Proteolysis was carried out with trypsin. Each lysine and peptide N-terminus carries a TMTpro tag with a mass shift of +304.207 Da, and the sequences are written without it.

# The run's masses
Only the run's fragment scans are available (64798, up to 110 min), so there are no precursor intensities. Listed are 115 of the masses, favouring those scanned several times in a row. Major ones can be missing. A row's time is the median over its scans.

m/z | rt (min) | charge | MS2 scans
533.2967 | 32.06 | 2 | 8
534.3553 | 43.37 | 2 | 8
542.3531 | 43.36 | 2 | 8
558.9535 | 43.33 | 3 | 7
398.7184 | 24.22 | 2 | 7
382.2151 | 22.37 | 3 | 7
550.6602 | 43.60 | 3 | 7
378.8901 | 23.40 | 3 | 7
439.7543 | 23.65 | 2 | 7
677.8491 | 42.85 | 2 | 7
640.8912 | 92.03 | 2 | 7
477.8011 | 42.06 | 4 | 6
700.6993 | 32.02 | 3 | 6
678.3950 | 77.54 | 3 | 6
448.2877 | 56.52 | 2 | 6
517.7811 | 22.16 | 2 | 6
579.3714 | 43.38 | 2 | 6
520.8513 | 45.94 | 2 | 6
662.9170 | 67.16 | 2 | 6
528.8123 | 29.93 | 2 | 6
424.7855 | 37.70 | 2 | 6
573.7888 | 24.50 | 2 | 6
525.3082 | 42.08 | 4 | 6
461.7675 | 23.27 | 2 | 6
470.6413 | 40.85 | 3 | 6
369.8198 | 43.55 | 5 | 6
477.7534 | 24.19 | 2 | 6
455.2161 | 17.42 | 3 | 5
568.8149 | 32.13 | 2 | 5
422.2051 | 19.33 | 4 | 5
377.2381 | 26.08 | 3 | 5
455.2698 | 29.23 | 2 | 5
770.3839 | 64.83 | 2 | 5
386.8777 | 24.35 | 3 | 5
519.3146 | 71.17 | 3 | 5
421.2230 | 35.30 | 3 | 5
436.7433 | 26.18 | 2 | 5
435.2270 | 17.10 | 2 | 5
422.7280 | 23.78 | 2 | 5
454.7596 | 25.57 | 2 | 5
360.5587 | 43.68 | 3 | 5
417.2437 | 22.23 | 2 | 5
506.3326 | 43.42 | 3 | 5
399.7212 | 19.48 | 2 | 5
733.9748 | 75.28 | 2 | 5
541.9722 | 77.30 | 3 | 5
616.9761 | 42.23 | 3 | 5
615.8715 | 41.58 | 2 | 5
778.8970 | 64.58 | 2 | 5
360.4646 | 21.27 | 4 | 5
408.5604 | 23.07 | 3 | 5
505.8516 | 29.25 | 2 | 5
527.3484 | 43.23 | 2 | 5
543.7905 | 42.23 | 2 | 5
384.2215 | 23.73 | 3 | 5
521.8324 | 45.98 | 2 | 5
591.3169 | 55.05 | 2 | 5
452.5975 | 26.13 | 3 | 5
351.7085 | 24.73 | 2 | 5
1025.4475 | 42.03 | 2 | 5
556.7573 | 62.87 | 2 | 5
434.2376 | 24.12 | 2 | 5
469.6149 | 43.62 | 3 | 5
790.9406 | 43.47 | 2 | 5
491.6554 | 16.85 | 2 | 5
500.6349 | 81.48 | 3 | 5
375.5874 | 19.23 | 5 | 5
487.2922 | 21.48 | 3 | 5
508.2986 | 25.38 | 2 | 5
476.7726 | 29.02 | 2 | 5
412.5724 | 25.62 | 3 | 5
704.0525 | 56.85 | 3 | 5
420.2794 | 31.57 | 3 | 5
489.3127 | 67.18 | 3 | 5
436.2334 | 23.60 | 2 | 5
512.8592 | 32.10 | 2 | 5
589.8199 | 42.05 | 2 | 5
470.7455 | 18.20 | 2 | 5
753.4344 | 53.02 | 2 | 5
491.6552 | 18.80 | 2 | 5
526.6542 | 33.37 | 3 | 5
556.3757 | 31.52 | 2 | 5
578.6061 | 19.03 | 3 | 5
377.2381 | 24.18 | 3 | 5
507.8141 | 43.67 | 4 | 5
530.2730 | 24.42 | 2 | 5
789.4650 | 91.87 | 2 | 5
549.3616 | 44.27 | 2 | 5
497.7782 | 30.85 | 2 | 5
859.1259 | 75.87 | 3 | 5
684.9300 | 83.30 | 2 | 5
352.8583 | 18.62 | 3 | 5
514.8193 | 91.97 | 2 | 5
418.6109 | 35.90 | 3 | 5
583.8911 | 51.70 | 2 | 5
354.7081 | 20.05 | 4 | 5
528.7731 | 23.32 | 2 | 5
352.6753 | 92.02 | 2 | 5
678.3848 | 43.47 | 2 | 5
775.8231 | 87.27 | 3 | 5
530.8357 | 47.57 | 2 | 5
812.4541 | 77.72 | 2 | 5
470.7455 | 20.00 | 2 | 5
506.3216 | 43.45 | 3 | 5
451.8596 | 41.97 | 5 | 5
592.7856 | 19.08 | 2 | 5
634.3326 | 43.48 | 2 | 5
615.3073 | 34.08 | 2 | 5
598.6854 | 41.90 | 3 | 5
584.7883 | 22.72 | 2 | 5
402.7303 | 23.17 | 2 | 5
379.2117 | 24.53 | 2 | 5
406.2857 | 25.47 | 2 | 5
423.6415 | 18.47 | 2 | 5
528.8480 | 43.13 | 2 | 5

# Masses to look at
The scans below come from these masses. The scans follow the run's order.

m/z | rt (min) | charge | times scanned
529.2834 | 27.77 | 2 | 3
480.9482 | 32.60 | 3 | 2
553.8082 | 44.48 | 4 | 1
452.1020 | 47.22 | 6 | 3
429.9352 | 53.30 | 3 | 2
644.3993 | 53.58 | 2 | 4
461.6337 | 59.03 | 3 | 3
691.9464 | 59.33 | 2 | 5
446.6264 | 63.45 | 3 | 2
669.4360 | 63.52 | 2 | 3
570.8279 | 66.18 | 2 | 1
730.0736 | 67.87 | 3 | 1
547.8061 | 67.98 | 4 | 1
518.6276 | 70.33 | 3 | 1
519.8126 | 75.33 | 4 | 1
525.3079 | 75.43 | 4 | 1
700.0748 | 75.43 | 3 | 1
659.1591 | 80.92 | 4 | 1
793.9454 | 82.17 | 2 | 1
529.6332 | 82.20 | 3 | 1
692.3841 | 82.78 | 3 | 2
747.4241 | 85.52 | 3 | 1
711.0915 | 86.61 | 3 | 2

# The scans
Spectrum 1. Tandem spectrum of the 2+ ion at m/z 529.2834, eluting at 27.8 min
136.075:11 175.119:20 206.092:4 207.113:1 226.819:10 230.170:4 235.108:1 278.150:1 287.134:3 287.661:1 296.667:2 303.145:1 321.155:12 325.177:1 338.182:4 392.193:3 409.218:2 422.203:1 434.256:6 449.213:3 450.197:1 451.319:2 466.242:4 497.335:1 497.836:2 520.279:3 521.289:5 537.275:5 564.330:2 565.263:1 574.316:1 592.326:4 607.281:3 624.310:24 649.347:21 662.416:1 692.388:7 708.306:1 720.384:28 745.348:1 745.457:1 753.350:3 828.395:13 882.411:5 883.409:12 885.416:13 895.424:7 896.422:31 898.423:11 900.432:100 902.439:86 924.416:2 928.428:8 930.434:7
Sequence: ESAGAYR (0.99)
Ion assignments:
136.075 11 Y immonium
175.119 20 y1
206.092 4 ?
207.113 1 ?
226.819 10 ?
230.170 4 ?
235.108 1 ?
278.150 1 ?
287.134 3 SAGA internal
287.661 1 ?
296.667 2 ?
303.145 1 ?
321.155 12 y2-NH3
325.177 1 ?
338.182 4 y2
392.193 3 y3-NH3
409.218 2 y3
422.203 1 ?
434.256 6 b1
449.213 3 y4-NH3
450.197 1 ?
451.319 2 ?
466.242 4 y4
497.335 1 ?
497.836 2 ?
520.279 3 precursor-H2O^2+
521.289 5 b2
537.275 5 y5
564.330 2 a3
565.263 1 ?
574.316 1 b3-H2O
592.326 4 b3
607.281 3 y6-NH3
624.310 24 y6
649.347 21 b4
662.416 1 ?
692.388 7 a5
708.306 1 ?
720.384 28 b5
745.348 1 ?
745.457 1 ?
753.350 3 ?
828.395 13 ?
882.411 5 ?
883.409 12 ?
885.416 13 ?
895.424 7 ?
896.422 31 ?
898.423 11 ?
900.432 100 ?
902.439 86 ?
924.416 2 ?
928.428 8 ?
930.434 7 ?

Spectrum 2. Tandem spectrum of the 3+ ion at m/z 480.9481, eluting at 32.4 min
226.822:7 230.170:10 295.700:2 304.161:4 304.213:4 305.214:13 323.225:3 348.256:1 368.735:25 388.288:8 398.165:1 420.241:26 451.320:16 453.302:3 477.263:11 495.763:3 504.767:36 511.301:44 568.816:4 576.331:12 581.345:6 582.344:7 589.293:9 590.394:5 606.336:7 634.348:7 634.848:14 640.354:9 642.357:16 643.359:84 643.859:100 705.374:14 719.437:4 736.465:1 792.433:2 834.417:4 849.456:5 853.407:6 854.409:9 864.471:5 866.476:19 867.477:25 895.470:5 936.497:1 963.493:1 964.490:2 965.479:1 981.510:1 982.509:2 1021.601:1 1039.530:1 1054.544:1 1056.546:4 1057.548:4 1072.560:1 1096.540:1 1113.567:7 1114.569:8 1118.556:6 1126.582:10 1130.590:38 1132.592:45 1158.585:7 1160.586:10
Sequence: N(+0.98)GVEERK (0.99)
Ion assignments:
226.822 7 ?
230.170 10 ?
295.700 2 y2-NH3^2+
304.161 4 ?
304.213 4 y2^2+
305.214 13 cleaved tag
323.225 3 ?
348.256 1 ?
368.735 25 y3^2+
388.288 8 ?
398.165 1 ?
420.241 26 b1
451.320 16 y1
453.302 3 ?
477.263 11 b2
495.763 3 b6^2+
504.767 36 ?
511.301 44 y6^2+
568.816 4 ?
576.331 12 b3
581.345 6 ?
582.344 7 ?
589.293 9 ?
590.394 5 y2-NH3
606.336 7 ?
634.348 7 ?
634.848 14 ?
640.354 9 ?
642.357 16 ?
643.359 84 ?
643.859 100 ?
705.374 14 b4
719.437 4 y3-NH3
736.465 1 y3
792.433 2 ?
834.417 4 b5
849.456 5 ?
853.407 6 ?
854.409 9 ?
864.471 5 ?
866.476 19 ?
867.477 25 ?
895.470 5 ?
936.497 1 ?
963.493 1 ?
964.490 2 ?
965.479 1 ?
981.510 1 ?
982.509 2 ?
1021.601 1 y6
1039.530 1 ?
1054.544 1 ?
1056.546 4 ?
1057.548 4 ?
1072.560 1 ?
1096.540 1 ?
1113.567 7 ?
1114.569 8 ?
1118.556 6 ?
1126.582 10 ?
1130.590 38 ?
1132.592 45 ?
1158.585 7 ?
1160.586 10 ?

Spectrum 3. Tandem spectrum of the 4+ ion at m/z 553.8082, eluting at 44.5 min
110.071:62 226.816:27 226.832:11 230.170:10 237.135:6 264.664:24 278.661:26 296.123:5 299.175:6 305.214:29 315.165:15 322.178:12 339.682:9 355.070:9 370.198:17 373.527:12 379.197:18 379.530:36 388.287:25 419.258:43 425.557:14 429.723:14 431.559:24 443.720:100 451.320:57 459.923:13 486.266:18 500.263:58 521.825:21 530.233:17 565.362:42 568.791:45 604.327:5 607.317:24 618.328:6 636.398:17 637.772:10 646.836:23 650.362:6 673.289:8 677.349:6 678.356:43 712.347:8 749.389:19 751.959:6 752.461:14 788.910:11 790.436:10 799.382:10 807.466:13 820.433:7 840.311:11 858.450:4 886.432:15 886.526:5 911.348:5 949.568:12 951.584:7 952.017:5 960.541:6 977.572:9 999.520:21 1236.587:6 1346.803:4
Sequence: GGHSGGEIHVGLGNANK (0.99)
Ion assignments:
110.071 62 H immonium
226.816 27 ?
226.832 11 ?
230.170 10 ?
237.135 6 HV internal
264.664 24 ?
278.661 26 b3^2+
296.123 5 ?
299.175 6 ?
305.214 29 cleaved tag
315.165 15 ?
322.178 12 b4^2+
339.682 9 ?
355.070 9 ?
370.198 17 ?
373.527 12 ?
379.197 18 b6^2+
379.530 36 b9^3+
388.287 25 ?
419.258 43 b2
425.557 14 ?
429.723 14 ?
431.559 24 b11^3+
443.720 100 b7^2+
451.320 57 y1
459.923 13 ?
486.266 18 ?
500.263 58 b8^2+
521.825 21 ?
530.233 17 ?
565.362 42 y2
568.791 45 b9^2+
604.327 5 ?
607.317 24 ?
618.328 6 b10^2+
636.398 17 y3
637.772 10 ?
646.836 23 b11^2+
650.362 6 ?
673.289 8 ?
677.349 6 ?
678.356 43 ?
712.347 8 ?
749.389 19 ?
751.959 6 ?
752.461 14 ?
788.910 11 b14^2+
790.436 10 y5-NH3
799.382 10 ?
807.466 13 y5
820.433 7 y14-NH3^2+
840.311 11 ?
858.450 4 ?
886.432 15 b7
886.526 5 ?
911.348 5 ?
949.568 12 ?
951.584 7 ?
952.017 5 ?
960.541 6 y7-NH3
977.572 9 y7
999.520 21 b8
1236.587 6 ?
1346.803 4 ?

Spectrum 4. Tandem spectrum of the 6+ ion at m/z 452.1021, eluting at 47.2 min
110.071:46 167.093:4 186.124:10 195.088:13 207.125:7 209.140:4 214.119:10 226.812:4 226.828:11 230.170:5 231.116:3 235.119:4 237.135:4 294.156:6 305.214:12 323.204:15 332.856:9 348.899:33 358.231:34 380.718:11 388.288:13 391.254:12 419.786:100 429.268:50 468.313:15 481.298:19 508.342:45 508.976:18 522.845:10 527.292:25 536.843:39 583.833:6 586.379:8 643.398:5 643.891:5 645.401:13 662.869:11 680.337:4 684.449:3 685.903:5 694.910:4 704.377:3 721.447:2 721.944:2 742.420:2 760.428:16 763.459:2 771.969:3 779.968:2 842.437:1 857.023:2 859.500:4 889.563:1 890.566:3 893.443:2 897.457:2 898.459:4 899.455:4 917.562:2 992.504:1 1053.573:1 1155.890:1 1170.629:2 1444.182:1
Sequence: none found

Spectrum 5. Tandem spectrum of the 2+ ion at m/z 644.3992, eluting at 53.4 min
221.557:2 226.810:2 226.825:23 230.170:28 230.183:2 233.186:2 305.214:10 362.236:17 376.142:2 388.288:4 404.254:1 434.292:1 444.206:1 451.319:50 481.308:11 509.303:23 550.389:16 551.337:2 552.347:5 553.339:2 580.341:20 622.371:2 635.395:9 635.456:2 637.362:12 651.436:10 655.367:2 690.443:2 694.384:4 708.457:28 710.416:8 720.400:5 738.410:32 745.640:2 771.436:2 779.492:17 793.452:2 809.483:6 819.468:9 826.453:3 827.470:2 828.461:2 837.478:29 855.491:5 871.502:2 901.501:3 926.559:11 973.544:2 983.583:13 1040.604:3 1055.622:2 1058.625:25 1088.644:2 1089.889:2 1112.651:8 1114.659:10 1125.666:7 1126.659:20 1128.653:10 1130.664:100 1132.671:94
Sequence: GFAGTVK (0.99)
Ion assignments:
221.557 2 ?
226.810 2 ?
226.825 23 ?
230.170 28 ?
230.183 2 ?
233.186 2 ?
305.214 10 cleaved tag
362.236 17 b1
376.142 2 ?
388.288 4 ?
404.254 1 ?
434.292 1 y1-NH3
444.206 1 ?
451.319 50 y1
481.308 11 a2
509.303 23 b2
550.389 16 y2
551.337 2 ?
552.347 5 a3
553.339 2 ?
580.341 20 b3
622.371 2 ?
635.395 9 precursor-H2O^2+
635.456 2 ?
637.362 12 b4
651.436 10 y3
655.367 2 ?
690.443 2 y4-H2O
694.384 4 ?
708.457 28 y4
710.416 8 a5
720.400 5 b5-H2O
738.410 32 b5
745.640 2 ?
771.436 2 ?
779.492 17 y5
793.452 2 ?
809.483 6 a6
819.468 9 b6-H2O
826.453 3 ?
827.470 2 ?
828.461 2 ?
837.478 29 b6
855.491 5 ?
871.502 2 ?
901.501 3 ?
926.559 11 y6
973.544 2 ?
983.583 13 ?
1040.604 3 ?
1055.622 2 ?
1058.625 25 ?
1088.644 2 ?
1089.889 2 ?
1112.651 8 ?
1114.659 10 ?
1125.666 7 ?
1126.659 20 ?
1128.653 10 ?
1130.664 100 ?
1132.671 94 ?

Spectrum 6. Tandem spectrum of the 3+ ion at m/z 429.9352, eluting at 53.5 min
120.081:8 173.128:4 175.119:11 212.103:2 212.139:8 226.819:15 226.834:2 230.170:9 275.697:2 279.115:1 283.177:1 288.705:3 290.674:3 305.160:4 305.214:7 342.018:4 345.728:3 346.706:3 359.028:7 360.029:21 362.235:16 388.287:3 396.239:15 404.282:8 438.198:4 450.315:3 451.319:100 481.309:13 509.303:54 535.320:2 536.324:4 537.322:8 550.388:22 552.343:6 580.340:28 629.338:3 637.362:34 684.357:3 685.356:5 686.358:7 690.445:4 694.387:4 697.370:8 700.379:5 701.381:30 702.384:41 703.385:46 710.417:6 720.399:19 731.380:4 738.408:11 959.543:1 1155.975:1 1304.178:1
Same neutral mass as scan 5, in a different charge state and at about the same time. Recurring here: scan 5's b1, b2, b3, b4, b5, y1 and y2.
Sequence: GFAGTVK (0.99)
Ion assignments:
120.081 8 F immonium
173.128 4 ?
175.119 11 ?
212.103 2 ?
212.139 8 ?
226.819 15 ?
226.834 2 ?
230.170 9 ?
275.697 2 y2^2+
279.115 1 ?
283.177 1 ?
288.705 3 ?
290.674 3 ?
305.160 4 ?
305.214 7 cleaved tag
342.018 4 ?
345.728 3 y4-H2O^2+
346.706 3 ?
359.028 7 ?
360.029 21 ?
362.235 16 b1
388.287 3 ?
396.239 15 ?
404.282 8 ?
438.198 4 ?
450.315 3 ?
451.319 100 y1
481.309 13 a2
509.303 54 b2
535.320 2 ?
536.324 4 ?
537.322 8 ?
550.388 22 y2
552.343 6 a3
580.340 28 b3
629.338 3 ?
637.362 34 b4
684.357 3 ?
685.356 5 ?
686.358 7 ?
690.445 4 y4-H2O
694.387 4 ?
697.370 8 ?
700.379 5 ?
701.381 30 ?
702.384 41 ?
703.385 46 ?
710.417 6 a5
720.399 19 b5-H2O
731.380 4 ?
738.408 11 b5
959.543 1 ?
1155.975 1 ?
1304.178 1 ?

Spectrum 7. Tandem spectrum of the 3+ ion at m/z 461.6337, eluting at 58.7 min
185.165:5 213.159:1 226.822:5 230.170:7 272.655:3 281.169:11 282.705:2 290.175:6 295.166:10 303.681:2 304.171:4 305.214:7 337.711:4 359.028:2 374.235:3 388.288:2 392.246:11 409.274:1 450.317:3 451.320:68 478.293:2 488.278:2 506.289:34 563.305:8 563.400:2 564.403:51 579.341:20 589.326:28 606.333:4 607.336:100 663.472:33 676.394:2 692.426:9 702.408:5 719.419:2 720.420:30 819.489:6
Sequence: SNTIVLK (0.99)
Ion assignments:
185.165 5 IV-CO internal
213.159 1 IV internal
226.822 5 ?
230.170 7 ?
272.655 3 ?
281.169 11 ?
282.705 2 y2^2+
290.175 6 ?
295.166 10 ?
303.681 2 ?
304.171 4 ?
305.214 7 cleaved tag
337.711 4 ?
359.028 2 ?
374.235 3 ?
388.288 2 ?
392.246 11 b1
409.274 1 ?
450.317 3 ?
451.320 68 y1
478.293 2 a2
488.278 2 b2-H2O
506.289 34 b2
563.305 8 ?
563.400 2 ?
564.403 51 y2
579.341 20 a3
589.326 28 b3-H2O
606.333 4 ?
607.336 100 b3
663.472 33 y3
676.394 2 ?
692.426 9 a4
702.408 5 b4-H2O
719.419 2 ?
720.420 30 b4
819.489 6 b5

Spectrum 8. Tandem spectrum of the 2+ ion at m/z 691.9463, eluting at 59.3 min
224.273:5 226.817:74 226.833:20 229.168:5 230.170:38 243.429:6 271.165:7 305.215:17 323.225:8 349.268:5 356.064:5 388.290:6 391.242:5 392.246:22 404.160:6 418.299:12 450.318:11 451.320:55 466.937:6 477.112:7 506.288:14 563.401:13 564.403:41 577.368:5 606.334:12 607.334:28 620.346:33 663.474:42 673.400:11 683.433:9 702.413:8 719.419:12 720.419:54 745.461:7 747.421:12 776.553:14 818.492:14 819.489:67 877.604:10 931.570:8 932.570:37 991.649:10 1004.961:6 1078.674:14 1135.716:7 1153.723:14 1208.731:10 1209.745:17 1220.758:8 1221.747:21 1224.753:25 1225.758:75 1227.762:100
The same neutral mass as scan 7, in a different charge state. The peaks in common include that scan's b1, b2, b3, b4, b5, y1, y2 and y3.
Sequence: SNTIVLK (0.99)
Ion assignments:
224.273 5 ?
226.817 74 ?
226.833 20 ?
229.168 5 ?
230.170 38 ?
243.429 6 ?
271.165 7 ?
305.215 17 cleaved tag
323.225 8 ?
349.268 5 ?
356.064 5 ?
388.290 6 ?
391.242 5 ?
392.246 22 b1
404.160 6 ?
418.299 12 ?
450.318 11 ?
451.320 55 y1
466.937 6 ?
477.112 7 ?
506.288 14 b2
563.401 13 ?
564.403 41 y2
577.368 5 ?
606.334 12 ?
607.334 28 b3
620.346 33 ?
663.474 42 y3
673.400 11 ?
683.433 9 precursor-NH3^2+
702.413 8 b4-H2O
719.419 12 ?
720.419 54 b4
745.461 7 ?
747.421 12 ?
776.553 14 y4
818.492 14 ?
819.489 67 b5
877.604 10 y5
931.570 8 ?
932.570 37 b6
991.649 10 y6
1004.961 6 ?
1078.674 14 ?
1135.716 7 ?
1153.723 14 ?
1208.731 10 ?
1209.745 17 ?
1220.758 8 ?
1221.747 21 ?
1224.753 25 ?
1225.758 75 ?
1227.762 100 ?

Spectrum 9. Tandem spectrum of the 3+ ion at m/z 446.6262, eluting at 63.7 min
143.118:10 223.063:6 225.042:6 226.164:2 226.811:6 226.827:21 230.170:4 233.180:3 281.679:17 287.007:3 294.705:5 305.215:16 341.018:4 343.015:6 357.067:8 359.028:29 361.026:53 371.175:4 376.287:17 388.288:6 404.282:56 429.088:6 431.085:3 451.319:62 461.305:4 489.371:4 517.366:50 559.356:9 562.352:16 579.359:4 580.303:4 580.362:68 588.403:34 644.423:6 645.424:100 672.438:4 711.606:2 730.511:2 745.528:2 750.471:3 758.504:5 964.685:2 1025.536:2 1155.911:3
Sequence: VIAGIEK (0.45); VLAGIEK (0.45)
I/L variants: identical fragment masses.
Ion assignments for the leading candidate:
143.118 10 ?
223.063 6 ?
225.042 6 ?
226.164 2 y1^2+
226.811 6 ?
226.827 21 ?
230.170 4 ?
233.180 3 ?
281.679 17 y2-H2O^2+
287.007 3 ?
294.705 5 ?
305.215 16 cleaved tag
341.018 4 ?
343.015 6 ?
357.067 8 ?
359.028 29 ?
361.026 53 ?
371.175 4 ?
376.287 17 a1
388.288 6 ?
404.282 56 b1
429.088 6 ?
431.085 3 ?
451.319 62 y1
461.305 4 ?
489.371 4 a2
517.366 50 b2
559.356 9 ?
562.352 16 y2-H2O
579.359 4 ?
580.303 4 ?
580.362 68 y2
588.403 34 b3
644.423 6 ?
645.424 100 b4
672.438 4 ?
711.606 2 ?
730.511 2 a5
745.528 2 ?
750.471 3 y4
758.504 5 b5
964.685 2 ?
1025.536 2 ?
1155.911 3 ?

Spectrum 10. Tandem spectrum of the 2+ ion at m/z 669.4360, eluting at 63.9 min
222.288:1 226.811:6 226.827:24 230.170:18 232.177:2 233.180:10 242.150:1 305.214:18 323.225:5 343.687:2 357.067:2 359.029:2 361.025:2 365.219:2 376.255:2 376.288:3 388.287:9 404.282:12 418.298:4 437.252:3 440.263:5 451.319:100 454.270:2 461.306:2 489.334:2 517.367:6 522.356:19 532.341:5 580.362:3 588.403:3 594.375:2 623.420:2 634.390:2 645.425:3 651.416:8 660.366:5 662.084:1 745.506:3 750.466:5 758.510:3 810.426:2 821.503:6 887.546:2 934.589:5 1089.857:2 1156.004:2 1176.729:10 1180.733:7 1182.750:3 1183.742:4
Sequence: VIAGIEK (0.50); VLAGIEK (0.50)
I/L variants: identical fragment masses.
Ion assignments for the leading candidate:
222.288 1 ?
226.811 6 ?
226.827 24 ?
230.170 18 ?
232.177 2 ?
233.180 10 ?
242.150 1 IAG internal
305.214 18 cleaved tag
323.225 5 ?
343.687 2 ?
357.067 2 ?
359.029 2 ?
361.025 2 ?
365.219 2 ?
376.255 2 ?
376.288 3 a1
388.287 9 ?
404.282 12 b1
418.298 4 ?
437.252 3 ?
440.263 5 ?
451.319 100 y1
454.270 2 ?
461.306 2 ?
489.334 2 ?
517.367 6 b2
522.356 19 ?
532.341 5 ?
580.362 3 y2
588.403 3 b3
594.375 2 ?
623.420 2 ?
634.390 2 ?
645.425 3 b4
651.416 8 ?
660.366 5 ?
662.084 1 ?
745.506 3 ?
750.466 5 y4
758.510 3 b5
810.426 2 ?
821.503 6 y5
887.546 2 b6
934.589 5 y6
1089.857 2 ?
1156.004 2 ?
1176.729 10 ?
1180.733 7 ?
1182.750 3 ?
1183.742 4 ?

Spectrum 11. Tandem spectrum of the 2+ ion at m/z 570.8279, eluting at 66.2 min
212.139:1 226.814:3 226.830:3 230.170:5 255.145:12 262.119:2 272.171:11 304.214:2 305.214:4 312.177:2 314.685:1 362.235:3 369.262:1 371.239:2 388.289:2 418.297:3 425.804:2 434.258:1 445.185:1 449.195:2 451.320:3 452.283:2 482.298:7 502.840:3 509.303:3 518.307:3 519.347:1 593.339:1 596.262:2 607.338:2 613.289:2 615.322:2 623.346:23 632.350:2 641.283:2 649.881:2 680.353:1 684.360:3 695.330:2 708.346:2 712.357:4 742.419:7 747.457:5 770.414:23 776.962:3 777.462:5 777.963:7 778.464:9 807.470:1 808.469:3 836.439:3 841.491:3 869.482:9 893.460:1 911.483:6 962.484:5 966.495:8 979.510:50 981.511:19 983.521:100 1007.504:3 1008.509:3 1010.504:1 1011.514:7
Sequence: GFNFVPR (0.99)
Ion assignments:
212.139 1 ?
226.814 3 ?
226.830 3 ?
230.170 5 ?
255.145 12 y2-NH3
262.119 2 ?
272.171 11 y2
304.214 2 ?
305.214 4 cleaved tag
312.177 2 ?
314.685 1 ?
362.235 3 b1
369.262 1 ?
371.239 2 y3
388.289 2 ?
418.297 3 ?
425.804 2 ?
434.258 1 ?
445.185 1 ?
449.195 2 ?
451.320 3 ?
452.283 2 ?
482.298 7 ?
502.840 3 ?
509.303 3 b2
518.307 3 y4
519.347 1 ?
593.339 1 ?
596.262 2 ?
607.338 2 ?
613.289 2 ?
615.322 2 y5-NH3
623.346 23 b3
632.350 2 y5
641.283 2 ?
649.881 2 ?
680.353 1 ?
684.360 3 ?
695.330 2 ?
708.346 2 ?
712.357 4 ?
742.419 7 a4
747.457 5 ?
770.414 23 b4
776.962 3 ?
777.462 5 ?
777.963 7 ?
778.464 9 ?
807.470 1 ?
808.469 3 ?
836.439 3 ?
841.491 3 a5
869.482 9 b5
893.460 1 ?
911.483 6 ?
962.484 5 ?
966.495 8 ?
979.510 50 ?
981.511 19 ?
983.521 100 ?
1007.504 3 ?
1008.509 3 ?
1010.504 1 ?
1011.514 7 ?

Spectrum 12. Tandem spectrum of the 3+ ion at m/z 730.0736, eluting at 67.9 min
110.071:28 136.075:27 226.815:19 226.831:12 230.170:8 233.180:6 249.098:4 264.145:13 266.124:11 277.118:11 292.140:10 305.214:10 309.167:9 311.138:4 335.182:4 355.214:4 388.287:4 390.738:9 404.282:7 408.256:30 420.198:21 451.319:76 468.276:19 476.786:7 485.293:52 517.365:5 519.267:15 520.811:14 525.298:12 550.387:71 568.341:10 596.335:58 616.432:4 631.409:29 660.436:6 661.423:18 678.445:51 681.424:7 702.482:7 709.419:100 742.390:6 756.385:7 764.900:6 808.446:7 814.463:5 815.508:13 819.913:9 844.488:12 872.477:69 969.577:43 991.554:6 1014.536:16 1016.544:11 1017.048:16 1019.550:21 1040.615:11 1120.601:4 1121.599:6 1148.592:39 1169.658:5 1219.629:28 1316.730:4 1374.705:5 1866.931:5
Sequence: YGALYFEAPGHQVK (0.99)
Ion assignments:
110.071 28 H immonium
136.075 27 Y immonium
226.815 19 ?
226.831 12 ?
230.170 8 ?
233.180 6 ?
249.098 4 ?
264.145 13 ?
266.124 11 HQ internal
277.118 11 FE internal
292.140 10 PGH internal
305.214 10 cleaved tag
309.167 9 ?
311.138 4 YF internal
335.182 4 ?
355.214 4 ?
388.287 4 ?
390.738 9 ?
404.282 7 ?
408.256 30 y4^2+
420.198 21 PGHQ internal
451.319 76 y1
468.276 19 b1
476.786 7 ?
485.293 52 y6^2+
517.365 5 ?
519.267 15 PGHQV internal
520.811 14 y7^2+
525.298 12 b2
550.387 71 y2
568.341 10 a3
596.335 58 b3
616.432 4 ?
631.409 29 ?
660.436 6 y3-H2O
661.423 18 y3-NH3
678.445 51 y3
681.424 7 a4
702.482 7 ?
709.419 100 b4
742.390 6 ?
756.385 7 ?
764.900 6 ?
808.446 7 ?
814.463 5 ?
815.508 13 y4
819.913 9 b12^2+
844.488 12 a5
872.477 69 b5
969.577 43 y6
991.554 6 a6
1014.536 16 ?
1016.544 11 ?
1017.048 16 ?
1019.550 21 b6
1040.615 11 y7
1120.601 4 a7
1121.599 6 ?
1148.592 39 b7
1169.658 5 y8
1219.629 28 b8
1316.730 4 y9
1374.705 5 ?
1866.931 5 ?

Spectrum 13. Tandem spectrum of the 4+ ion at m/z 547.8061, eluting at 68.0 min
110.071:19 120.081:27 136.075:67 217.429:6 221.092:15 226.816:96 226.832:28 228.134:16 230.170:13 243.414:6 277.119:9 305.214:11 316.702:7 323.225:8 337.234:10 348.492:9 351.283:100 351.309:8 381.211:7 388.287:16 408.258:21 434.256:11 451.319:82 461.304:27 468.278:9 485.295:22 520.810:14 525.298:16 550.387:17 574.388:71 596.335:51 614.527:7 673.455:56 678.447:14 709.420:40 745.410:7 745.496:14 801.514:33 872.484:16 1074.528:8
The same neutral mass as scan 12, at another charge and at about the same time. The peaks in common include that scan's b4, b5, y1, y2, y3, y4^2+, y6^2+ and y7^2+.
Sequence: YGALYFEAPGHQVK (0.99)
Ion assignments:
110.071 19 H immonium
120.081 27 F immonium
136.075 67 Y immonium
217.429 6 ?
221.092 15 ?
226.816 96 ?
226.832 28 ?
228.134 16 QV internal
230.170 13 ?
243.414 6 ?
277.119 9 FE internal
305.214 11 cleaved tag
316.702 7 ?
323.225 8 ?
337.234 10 ?
348.492 9 ?
351.283 100 ?
351.309 8 ?
381.211 7 ?
388.287 16 ?
408.258 21 y4^2+
434.256 11 ?
451.319 82 y1
461.304 27 ?
468.278 9 b1
485.295 22 y6^2+
520.810 14 y7^2+
525.298 16 b2
550.387 17 y2
574.388 71 ?
596.335 51 b3
614.527 7 ?
673.455 56 ?
678.447 14 y3
709.420 40 b4
745.410 7 ?
745.496 14 ?
801.514 33 ?
872.484 16 b5
1074.528 8 ?

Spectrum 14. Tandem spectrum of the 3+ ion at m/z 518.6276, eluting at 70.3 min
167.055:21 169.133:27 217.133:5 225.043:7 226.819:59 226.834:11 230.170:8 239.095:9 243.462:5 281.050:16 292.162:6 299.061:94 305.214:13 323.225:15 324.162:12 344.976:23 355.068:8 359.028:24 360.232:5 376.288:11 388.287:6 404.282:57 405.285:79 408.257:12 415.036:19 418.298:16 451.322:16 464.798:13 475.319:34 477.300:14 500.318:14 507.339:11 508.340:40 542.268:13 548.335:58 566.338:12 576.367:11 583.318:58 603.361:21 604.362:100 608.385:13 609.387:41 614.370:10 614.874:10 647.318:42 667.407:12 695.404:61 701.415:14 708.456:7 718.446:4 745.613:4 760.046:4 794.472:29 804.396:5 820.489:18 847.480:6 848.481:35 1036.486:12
Sequence: TAAFVIPVM(+15.99)ER (0.95)
Ion assignments:
167.055 21 ?
169.133 27 ?
217.133 5 ?
225.043 7 ?
226.819 59 ?
226.834 11 ?
230.170 8 ?
239.095 9 ?
243.462 5 ?
281.050 16 ?
292.162 6 y5-CH4SO^2+
299.061 94 ?
305.214 13 cleaved tag
323.225 15 ?
324.162 12 y5^2+
344.976 23 ?
355.068 8 ?
359.028 24 ?
360.232 5 ?
376.288 11 ?
388.287 6 ?
404.282 57 ?
405.285 79 ?
408.257 12 ?
415.036 19 ?
418.298 16 ?
451.322 16 ?
464.798 13 ?
475.319 34 ?
477.300 14 b2
500.318 14 ?
507.339 11 ?
508.340 40 ?
542.268 13 ?
548.335 58 b3
566.338 12 ?
576.367 11 ?
583.318 58 y5-CH4SO
603.361 21 ?
604.362 100 ?
608.385 13 ?
609.387 41 ?
614.370 10 ?
614.874 10 ?
647.318 42 y5
667.407 12 a4
695.404 61 b4
701.415 14 ?
708.456 7 ?
718.446 4 ?
745.613 4 ?
760.046 4 ?
794.472 29 b5
804.396 5 ?
820.489 18 ?
847.480 6 ?
848.481 35 ?
1036.486 12 ?
Probably co-isolated: LGEPFVTGK, 3+, precursor 519.32. Ions: 451.322 y1 | 475.319 b2 | 508.340 y2 | 604.362 b3 | 609.387 y3 | 701.415 b4 | 708.456 y4 | 848.481 b5

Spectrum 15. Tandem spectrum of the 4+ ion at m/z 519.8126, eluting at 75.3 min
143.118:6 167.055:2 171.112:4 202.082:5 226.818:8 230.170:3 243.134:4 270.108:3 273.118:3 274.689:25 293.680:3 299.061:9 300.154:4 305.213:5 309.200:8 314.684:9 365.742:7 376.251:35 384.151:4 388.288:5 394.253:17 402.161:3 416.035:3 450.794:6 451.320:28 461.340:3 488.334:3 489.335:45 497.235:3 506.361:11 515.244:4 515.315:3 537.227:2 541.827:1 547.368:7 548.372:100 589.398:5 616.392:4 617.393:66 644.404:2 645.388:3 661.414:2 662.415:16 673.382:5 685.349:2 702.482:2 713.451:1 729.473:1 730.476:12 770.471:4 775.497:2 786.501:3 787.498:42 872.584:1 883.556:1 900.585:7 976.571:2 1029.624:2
Sequence: ALQLGIEASNINPK (0.99)
Ion assignments:
143.118 6 LG-CO internal
167.055 2 ?
171.112 4 LG internal
202.082 5 SN internal
226.818 8 ?
230.170 3 ?
243.134 4 IE internal
270.108 3 ?
273.118 3 ASN internal
274.689 25 y2^2+
293.680 3 ?
299.061 9 ?
300.154 4 GIE internal
305.213 5 cleaved tag
309.200 8 ?
314.684 9 ?
365.742 7 ?
376.251 35 b1
384.151 4 ?
388.288 5 ?
394.253 17 ?
402.161 3 EASN internal
416.035 3 ?
450.794 6 ?
451.320 28 y1
461.340 3 a2
488.334 3 ?
489.335 45 b2
497.235 3 ?
506.361 11 ?
515.244 4 ?
515.315 3 ?
537.227 2 ?
541.827 1 ?
547.368 7 ?
548.372 100 y2
589.398 5 a3
616.392 4 ?
617.393 66 b3
644.404 2 y3-H2O
645.388 3 y3-NH3
661.414 2 ?
662.415 16 y3
673.382 5 ?
685.349 2 ?
702.482 2 a4
713.451 1 b4-NH3
729.473 1 ?
730.476 12 b4
770.471 4 b5-NH3
775.497 2 y4
786.501 3 ?
787.498 42 b5
872.584 1 a6
883.556 1 b6-NH3
900.585 7 b6
976.571 2 y6
1029.624 2 b7

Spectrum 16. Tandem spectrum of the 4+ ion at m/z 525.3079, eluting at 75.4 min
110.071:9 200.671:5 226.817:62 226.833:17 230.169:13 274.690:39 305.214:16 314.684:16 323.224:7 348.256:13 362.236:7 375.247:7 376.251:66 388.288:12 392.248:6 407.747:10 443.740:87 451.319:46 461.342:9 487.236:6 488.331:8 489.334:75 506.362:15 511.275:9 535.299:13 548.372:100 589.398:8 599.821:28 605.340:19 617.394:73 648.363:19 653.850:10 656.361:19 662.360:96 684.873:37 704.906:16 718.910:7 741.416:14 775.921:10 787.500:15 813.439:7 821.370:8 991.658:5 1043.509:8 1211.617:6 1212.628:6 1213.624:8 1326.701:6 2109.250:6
Against scan 15, the neutral mass is about 21.98 Da heavier. Shared peaks include scan 15's b1, b2, b3, b5, y1, y2 and y2^2+.
Sequence: ALQLGIEASNINPK and a sodium ion in place of a proton (+21.982 Da), position not fixed by the fragments (0.90)
Ion assignments:
110.071 9 ?
200.671 5 ?
226.817 62 ?
226.833 17 ?
230.169 13 ?
274.690 39 y2^2+
305.214 16 cleaved tag
314.684 16 ?
323.224 7 ?
348.256 13 a1
362.236 7 ?
375.247 7 ?
376.251 66 b1
388.288 12 ?
392.248 6 ?
407.747 10 ?
443.740 87 ?
451.319 46 y1
461.342 9 a2
487.236 6 ?
488.331 8 ?
489.334 75 b2
506.362 15 ?
511.275 9 ?
535.299 13 ?
548.372 100 y2
589.398 8 a3
599.821 28 y8^2+
605.340 19 ?
617.394 73 b3
648.363 19 ?
653.850 10 ?
656.361 19 y9^2+
662.360 96 ?
684.873 37 y10^2+
704.906 16 ?
718.910 7 ?
741.416 14 y11^2+
775.921 10 ?
787.500 15 b5
813.439 7 ?
821.370 8 ?
991.658 5 ?
1043.509 8 ?
1211.617 6 ?
1212.628 6 ?
1213.624 8 ?
1326.701 6 ?
2109.250 6 ?

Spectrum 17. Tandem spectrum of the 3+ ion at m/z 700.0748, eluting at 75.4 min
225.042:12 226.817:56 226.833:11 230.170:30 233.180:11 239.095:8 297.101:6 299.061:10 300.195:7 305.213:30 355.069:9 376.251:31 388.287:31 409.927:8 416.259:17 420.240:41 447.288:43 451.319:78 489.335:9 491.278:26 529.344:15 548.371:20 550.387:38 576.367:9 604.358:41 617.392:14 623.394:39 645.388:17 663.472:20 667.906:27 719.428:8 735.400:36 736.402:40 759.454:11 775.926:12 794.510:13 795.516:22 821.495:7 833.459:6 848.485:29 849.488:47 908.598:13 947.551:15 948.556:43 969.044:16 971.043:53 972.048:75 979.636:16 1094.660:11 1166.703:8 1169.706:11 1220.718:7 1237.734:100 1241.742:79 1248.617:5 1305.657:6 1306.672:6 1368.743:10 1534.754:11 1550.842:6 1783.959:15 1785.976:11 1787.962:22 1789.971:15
Sequence: ALQLGIEASNINPK and a sodium ion in place of a proton (+21.982 Da), position not fixed by the fragments (0.40)
Ion assignments:
225.042 12 ?
226.817 56 ?
226.833 11 ?
230.170 30 ?
233.180 11 ?
239.095 8 ?
297.101 6 ?
299.061 10 ?
300.195 7 ?
305.213 30 cleaved tag
355.069 9 ?
376.251 31 b1
388.287 31 ?
409.927 8 ?
416.259 17 ?
420.240 41 ?
447.288 43 ?
451.319 78 y1
489.335 9 b2
491.278 26 ?
529.344 15 ?
548.371 20 y2
550.387 38 ?
576.367 9 ?
604.358 41 ?
617.392 14 b3
623.394 39 ?
645.388 17 y3-NH3
663.472 20 ?
667.906 27 ?
719.428 8 ?
735.400 36 ?
736.402 40 ?
759.454 11 ?
775.926 12 ?
794.510 13 ?
795.516 22 ?
821.495 7 ?
833.459 6 ?
848.485 29 ?
849.488 47 ?
908.598 13 ?
947.551 15 ?
948.556 43 ?
969.044 16 ?
971.043 53 ?
972.048 75 ?
979.636 16 ?
1094.660 11 ?
1166.703 8 ?
1169.706 11 ?
1220.718 7 ?
1237.734 100 ?
1241.742 79 ?
1248.617 5 ?
1305.657 6 ?
1306.672 6 ?
1368.743 10 y10
1534.754 11 ?
1550.842 6 b12
1783.959 15 ?
1785.976 11 ?
1787.962 22 ?
1789.971 15 ?

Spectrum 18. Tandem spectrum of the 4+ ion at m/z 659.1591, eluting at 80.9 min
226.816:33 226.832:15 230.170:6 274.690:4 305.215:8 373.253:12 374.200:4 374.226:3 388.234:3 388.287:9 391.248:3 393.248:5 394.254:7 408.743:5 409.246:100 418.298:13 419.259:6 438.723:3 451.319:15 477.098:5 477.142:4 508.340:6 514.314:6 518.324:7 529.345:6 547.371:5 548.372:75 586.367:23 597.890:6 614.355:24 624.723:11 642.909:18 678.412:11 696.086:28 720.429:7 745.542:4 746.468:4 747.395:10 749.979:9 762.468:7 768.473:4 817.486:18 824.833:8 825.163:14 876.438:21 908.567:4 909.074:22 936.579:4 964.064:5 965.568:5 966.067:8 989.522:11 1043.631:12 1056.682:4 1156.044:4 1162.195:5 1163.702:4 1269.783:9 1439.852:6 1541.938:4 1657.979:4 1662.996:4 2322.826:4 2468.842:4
Sequence: RLQDPLAELVKVDPK (0.98)
Ion assignments:
226.816 33 ?
226.832 15 ?
230.170 6 ?
274.690 4 y2^2+
305.215 8 cleaved tag
373.253 12 ?
374.200 4 ?
374.226 3 ?
388.234 3 ?
388.287 9 ?
391.248 3 ?
393.248 5 ?
394.254 7 ?
408.743 5 ?
409.246 100 b4^2+
418.298 13 ?
419.259 6 ?
438.723 3 ?
451.319 15 y1
477.098 5 ?
477.142 4 ?
508.340 6 ?
514.314 6 b6^2+
518.324 7 ?
529.345 6 ?
547.371 5 ?
548.372 75 y2
586.367 23 ?
597.890 6 y5^2+
614.355 24 b8^2+
624.723 11 b11^3+
642.909 18 ?
678.412 11 ?
696.086 28 b13^3+
720.429 7 b10^2+
745.542 4 ?
746.468 4 VKVD internal
747.395 10 ?
749.979 9 ?
762.468 7 y4
768.473 4 ?
817.486 18 b4
824.833 8 ?
825.163 14 ?
876.438 21 ?
908.567 4 ?
909.074 22 y11^2+
936.579 4 b11^2+
964.064 5 ?
965.568 5 ?
966.067 8 ?
989.522 11 ?
1043.631 12 b13^2+
1056.682 4 ?
1156.044 4 ?
1162.195 5 ?
1163.702 4 ?
1269.783 9 ?
1439.852 6 b10
1541.938 4 ?
1657.979 4 ?
1662.996 4 ?
2322.826 4 ?
2468.842 4 ?

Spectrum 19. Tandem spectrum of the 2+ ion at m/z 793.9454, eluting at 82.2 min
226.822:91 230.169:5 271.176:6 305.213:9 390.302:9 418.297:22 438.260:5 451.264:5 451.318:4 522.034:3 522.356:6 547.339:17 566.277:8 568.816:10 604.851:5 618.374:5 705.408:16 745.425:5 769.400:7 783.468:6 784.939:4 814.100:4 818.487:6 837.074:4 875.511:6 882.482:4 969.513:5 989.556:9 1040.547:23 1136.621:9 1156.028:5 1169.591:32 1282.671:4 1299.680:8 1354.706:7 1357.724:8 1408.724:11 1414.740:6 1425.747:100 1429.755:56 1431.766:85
Sequence: IEASLGNFYLR (0.99)
Ion assignments:
226.822 91 ?
230.169 5 ?
271.176 6 y2-NH3
305.213 9 cleaved tag
390.302 9 a1
418.297 22 b1
438.260 5 ?
451.264 5 y3
451.318 4 ?
522.034 3 ?
522.356 6 ?
547.339 17 b2
566.277 8 ?
568.816 10 ?
604.851 5 ?
618.374 5 b3
705.408 16 b4
745.425 5 ?
769.400 7 y6
783.468 6 ?
784.939 4 precursor-H2O^2+
814.100 4 ?
818.487 6 b5
837.074 4 ?
875.511 6 b6
882.482 4 y7
969.513 5 y8
989.556 9 b7
1040.547 23 y9
1136.621 9 b8
1156.028 5 ?
1169.591 32 y10
1282.671 4 b9-NH3
1299.680 8 b9
1354.706 7 ?
1357.724 8 ?
1408.724 11 ?
1414.740 6 ?
1425.747 100 ?
1429.755 56 ?
1431.766 85 ?

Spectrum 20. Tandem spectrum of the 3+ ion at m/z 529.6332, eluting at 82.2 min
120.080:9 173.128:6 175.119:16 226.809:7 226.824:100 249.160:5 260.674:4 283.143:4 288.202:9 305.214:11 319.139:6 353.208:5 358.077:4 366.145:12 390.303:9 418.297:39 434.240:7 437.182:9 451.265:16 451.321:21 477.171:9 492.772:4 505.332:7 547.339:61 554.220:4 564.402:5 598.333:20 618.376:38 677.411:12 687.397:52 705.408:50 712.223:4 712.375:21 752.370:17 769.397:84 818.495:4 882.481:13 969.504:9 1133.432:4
The same neutral mass as scan 19, in a different charge state and at about the same time. The peaks in common include scan 19's b2, b3, b4, b5, y3, y6, y7 and y8.
Sequence: IEASLGNFYLR (0.99)
Ion assignments:
120.080 9 F immonium
173.128 6 ?
175.119 16 y1
226.809 7 ?
226.824 100 ?
249.160 5 ?
260.674 4 ?
283.143 4 ?
288.202 9 y2
305.214 11 cleaved tag
319.139 6 GNF internal
353.208 5 ?
358.077 4 ?
366.145 12 ?
390.303 9 a1
418.297 39 b1
434.240 7 y3-NH3
437.182 9 ?
451.265 16 y3
451.321 21 ?
477.171 9 ?
492.772 4 ?
505.332 7 ?
547.339 61 b2
554.220 4 ?
564.402 5 ?
598.333 20 y4
618.376 38 b3
677.411 12 a4
687.397 52 b4-H2O
705.408 50 b4
712.223 4 ?
712.375 21 y5
752.370 17 y6-NH3
769.397 84 y6
818.495 4 b5
882.481 13 y7
969.504 9 y8
1133.432 4 ?

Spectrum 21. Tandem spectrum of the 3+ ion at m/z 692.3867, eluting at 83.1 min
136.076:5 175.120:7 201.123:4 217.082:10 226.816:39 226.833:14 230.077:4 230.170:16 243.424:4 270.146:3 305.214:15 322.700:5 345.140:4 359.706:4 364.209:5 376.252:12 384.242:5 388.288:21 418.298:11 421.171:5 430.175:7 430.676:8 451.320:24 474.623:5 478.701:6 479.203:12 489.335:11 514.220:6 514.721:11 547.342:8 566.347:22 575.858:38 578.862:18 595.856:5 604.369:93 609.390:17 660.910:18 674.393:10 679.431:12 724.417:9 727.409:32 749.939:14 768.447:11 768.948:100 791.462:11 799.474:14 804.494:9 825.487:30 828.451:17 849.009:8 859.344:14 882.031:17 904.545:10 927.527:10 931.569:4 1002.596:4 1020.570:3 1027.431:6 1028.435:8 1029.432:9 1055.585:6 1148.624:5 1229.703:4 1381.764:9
Sequence: LWSLSEQVTPAVGVER (0.95)
Ion assignments:
136.076 5 ?
175.120 7 y1
201.123 4 ?
217.082 10 ?
226.816 39 ?
226.833 14 ?
230.077 4 ?
230.170 16 ?
243.424 4 ?
270.146 3 TPA internal
305.214 15 cleaved tag
322.700 5 ?
345.140 4 SEQ internal
359.706 4 ?
364.209 5 y7^2+
376.252 12 ?
384.242 5 ?
388.288 21 ?
418.298 11 b1
421.171 5 ?
430.175 7 ?
430.676 8 ?
451.320 24 ?
474.623 5 ?
478.701 6 ?
479.203 12 ?
489.335 11 ?
514.220 6 ?
514.721 11 ?
547.342 8 ?
566.347 22 ?
575.858 38 ?
578.862 18 ?
595.856 5 ?
604.369 93 ?
609.390 17 ?
660.910 18 ?
674.393 10 ?
679.431 12 ?
724.417 9 ?
727.409 32 y7
749.939 14 ?
768.447 11 ?
768.948 100 ?
791.462 11 ?
799.474 14 ?
804.494 9 b4
825.487 30 ?
828.451 17 y8
849.009 8 ?
859.344 14 ?
882.031 17 ?
904.545 10 ?
927.527 10 y9
931.569 4 ?
1002.596 4 ?
1020.570 3 b6
1027.431 6 ?
1028.435 8 ?
1029.432 9 ?
1055.585 6 y10
1148.624 5 b7
1229.703 4 ?
1381.764 9 ?

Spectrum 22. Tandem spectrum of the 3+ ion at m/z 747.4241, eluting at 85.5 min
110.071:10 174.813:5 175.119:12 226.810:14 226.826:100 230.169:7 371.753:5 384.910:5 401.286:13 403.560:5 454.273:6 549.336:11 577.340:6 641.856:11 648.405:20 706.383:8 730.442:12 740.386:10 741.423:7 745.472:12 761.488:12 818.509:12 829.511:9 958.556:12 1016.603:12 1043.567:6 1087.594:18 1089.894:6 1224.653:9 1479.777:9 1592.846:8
Sequence: PFVLGPTHEEVITDLIR (0.99)
Ion assignments:
110.071 10 H immonium
174.813 5 ?
175.119 12 y1
226.810 14 ?
226.826 100 ?
230.169 7 ?
371.753 5 ?
384.910 5 ?
401.286 13 y3
403.560 5 ?
454.273 6 ?
549.336 11 b2
577.340 6 b8^2+
641.856 11 b9^2+
648.405 20 b3
706.383 8 b10^2+
730.442 12 y6
740.386 10 y13^2+
741.423 7 precursor-H2O^3+
745.472 12 ?
761.488 12 b4
818.509 12 b5
829.511 9 y7
958.556 12 y8
1016.603 12 b7
1043.567 6 ?
1087.594 18 y9
1089.894 6 ?
1224.653 9 y10
1479.777 9 y13
1592.846 8 y14

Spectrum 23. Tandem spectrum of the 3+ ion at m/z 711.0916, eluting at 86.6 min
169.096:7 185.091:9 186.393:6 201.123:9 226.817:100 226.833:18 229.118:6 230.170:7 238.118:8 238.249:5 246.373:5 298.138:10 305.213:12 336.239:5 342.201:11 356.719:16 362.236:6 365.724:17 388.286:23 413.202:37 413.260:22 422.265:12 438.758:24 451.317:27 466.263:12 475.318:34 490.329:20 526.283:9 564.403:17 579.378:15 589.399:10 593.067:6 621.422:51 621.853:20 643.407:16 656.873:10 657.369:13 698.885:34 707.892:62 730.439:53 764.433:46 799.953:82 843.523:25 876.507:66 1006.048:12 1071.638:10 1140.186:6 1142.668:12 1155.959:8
Sequence: GLPASILDALPAEQK (0.99)
Ion assignments:
169.096 7 ?
185.091 9 ?
186.393 6 ?
201.123 9 ?
226.817 100 ?
226.833 18 ?
229.118 6 ?
230.170 7 ?
238.118 8 ?
238.249 5 ?
246.373 5 ?
298.138 10 PAE internal
305.213 12 cleaved tag
336.239 5 ?
342.201 11 ILD internal
356.719 16 ?
362.236 6 b1
365.724 17 ?
388.286 23 ?
413.202 37 ?
413.260 22 ?
422.265 12 ?
438.758 24 y5^2+
451.317 27 y1
466.263 12 ?
475.318 34 b2
490.329 20 ?
526.283 9 ?
564.403 17 ?
579.378 15 y2
589.399 10 ?
593.067 6 ?
621.422 51 ?
621.853 20 ?
643.407 16 b4
656.873 10 ?
657.369 13 ?
698.885 34 ?
707.892 62 ?
730.439 53 b5
764.433 46 ?
799.953 82 ?
843.523 25 b6
876.507 66 y5
1006.048 12 ?
1071.638 10 b8
1140.186 6 ?
1142.668 12 b9
1155.959 8 ?

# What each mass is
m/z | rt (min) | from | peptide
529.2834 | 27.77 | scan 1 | ESAGAYR
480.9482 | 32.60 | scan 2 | N(+0.98)GVEERK
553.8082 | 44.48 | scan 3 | GGHSGGEIHVGLGNANK
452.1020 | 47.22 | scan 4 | unknown
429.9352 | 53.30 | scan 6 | GFAGTVK
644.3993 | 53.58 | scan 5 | GFAGTVK
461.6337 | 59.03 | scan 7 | SNTIVLK
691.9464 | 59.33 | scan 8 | SNTIVLK
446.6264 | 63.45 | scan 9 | VIAGIEK (I or L uncertain)
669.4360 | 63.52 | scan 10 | VIAGIEK (I or L uncertain)
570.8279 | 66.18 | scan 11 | GFNFVPR
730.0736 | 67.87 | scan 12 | YGALYFEAPGHQVK
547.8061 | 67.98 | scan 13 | YGALYFEAPGHQVK
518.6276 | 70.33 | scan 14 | TAAFVIPVM(+15.99)ER
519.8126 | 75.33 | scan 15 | ALQLGIEASNINPK
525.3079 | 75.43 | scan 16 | ALQLGIEASNINPK and a sodium ion in place of a proton (+21.982 Da), position not fixed by the fragments
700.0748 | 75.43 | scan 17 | ALQLGIEASNINPK plus a sodium ion in place of a proton (+21.982 Da), site not determined (only a guess)
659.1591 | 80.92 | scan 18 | RLQDPLAELVKVDPK
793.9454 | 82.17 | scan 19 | IEASLGNFYLR
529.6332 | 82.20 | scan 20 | IEASLGNFYLR
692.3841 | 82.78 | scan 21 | LWSLSEQVTPAVGVER
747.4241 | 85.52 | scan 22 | PFVLGPTHEEVITDLIR
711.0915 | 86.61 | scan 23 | GLPASILDALPAEQK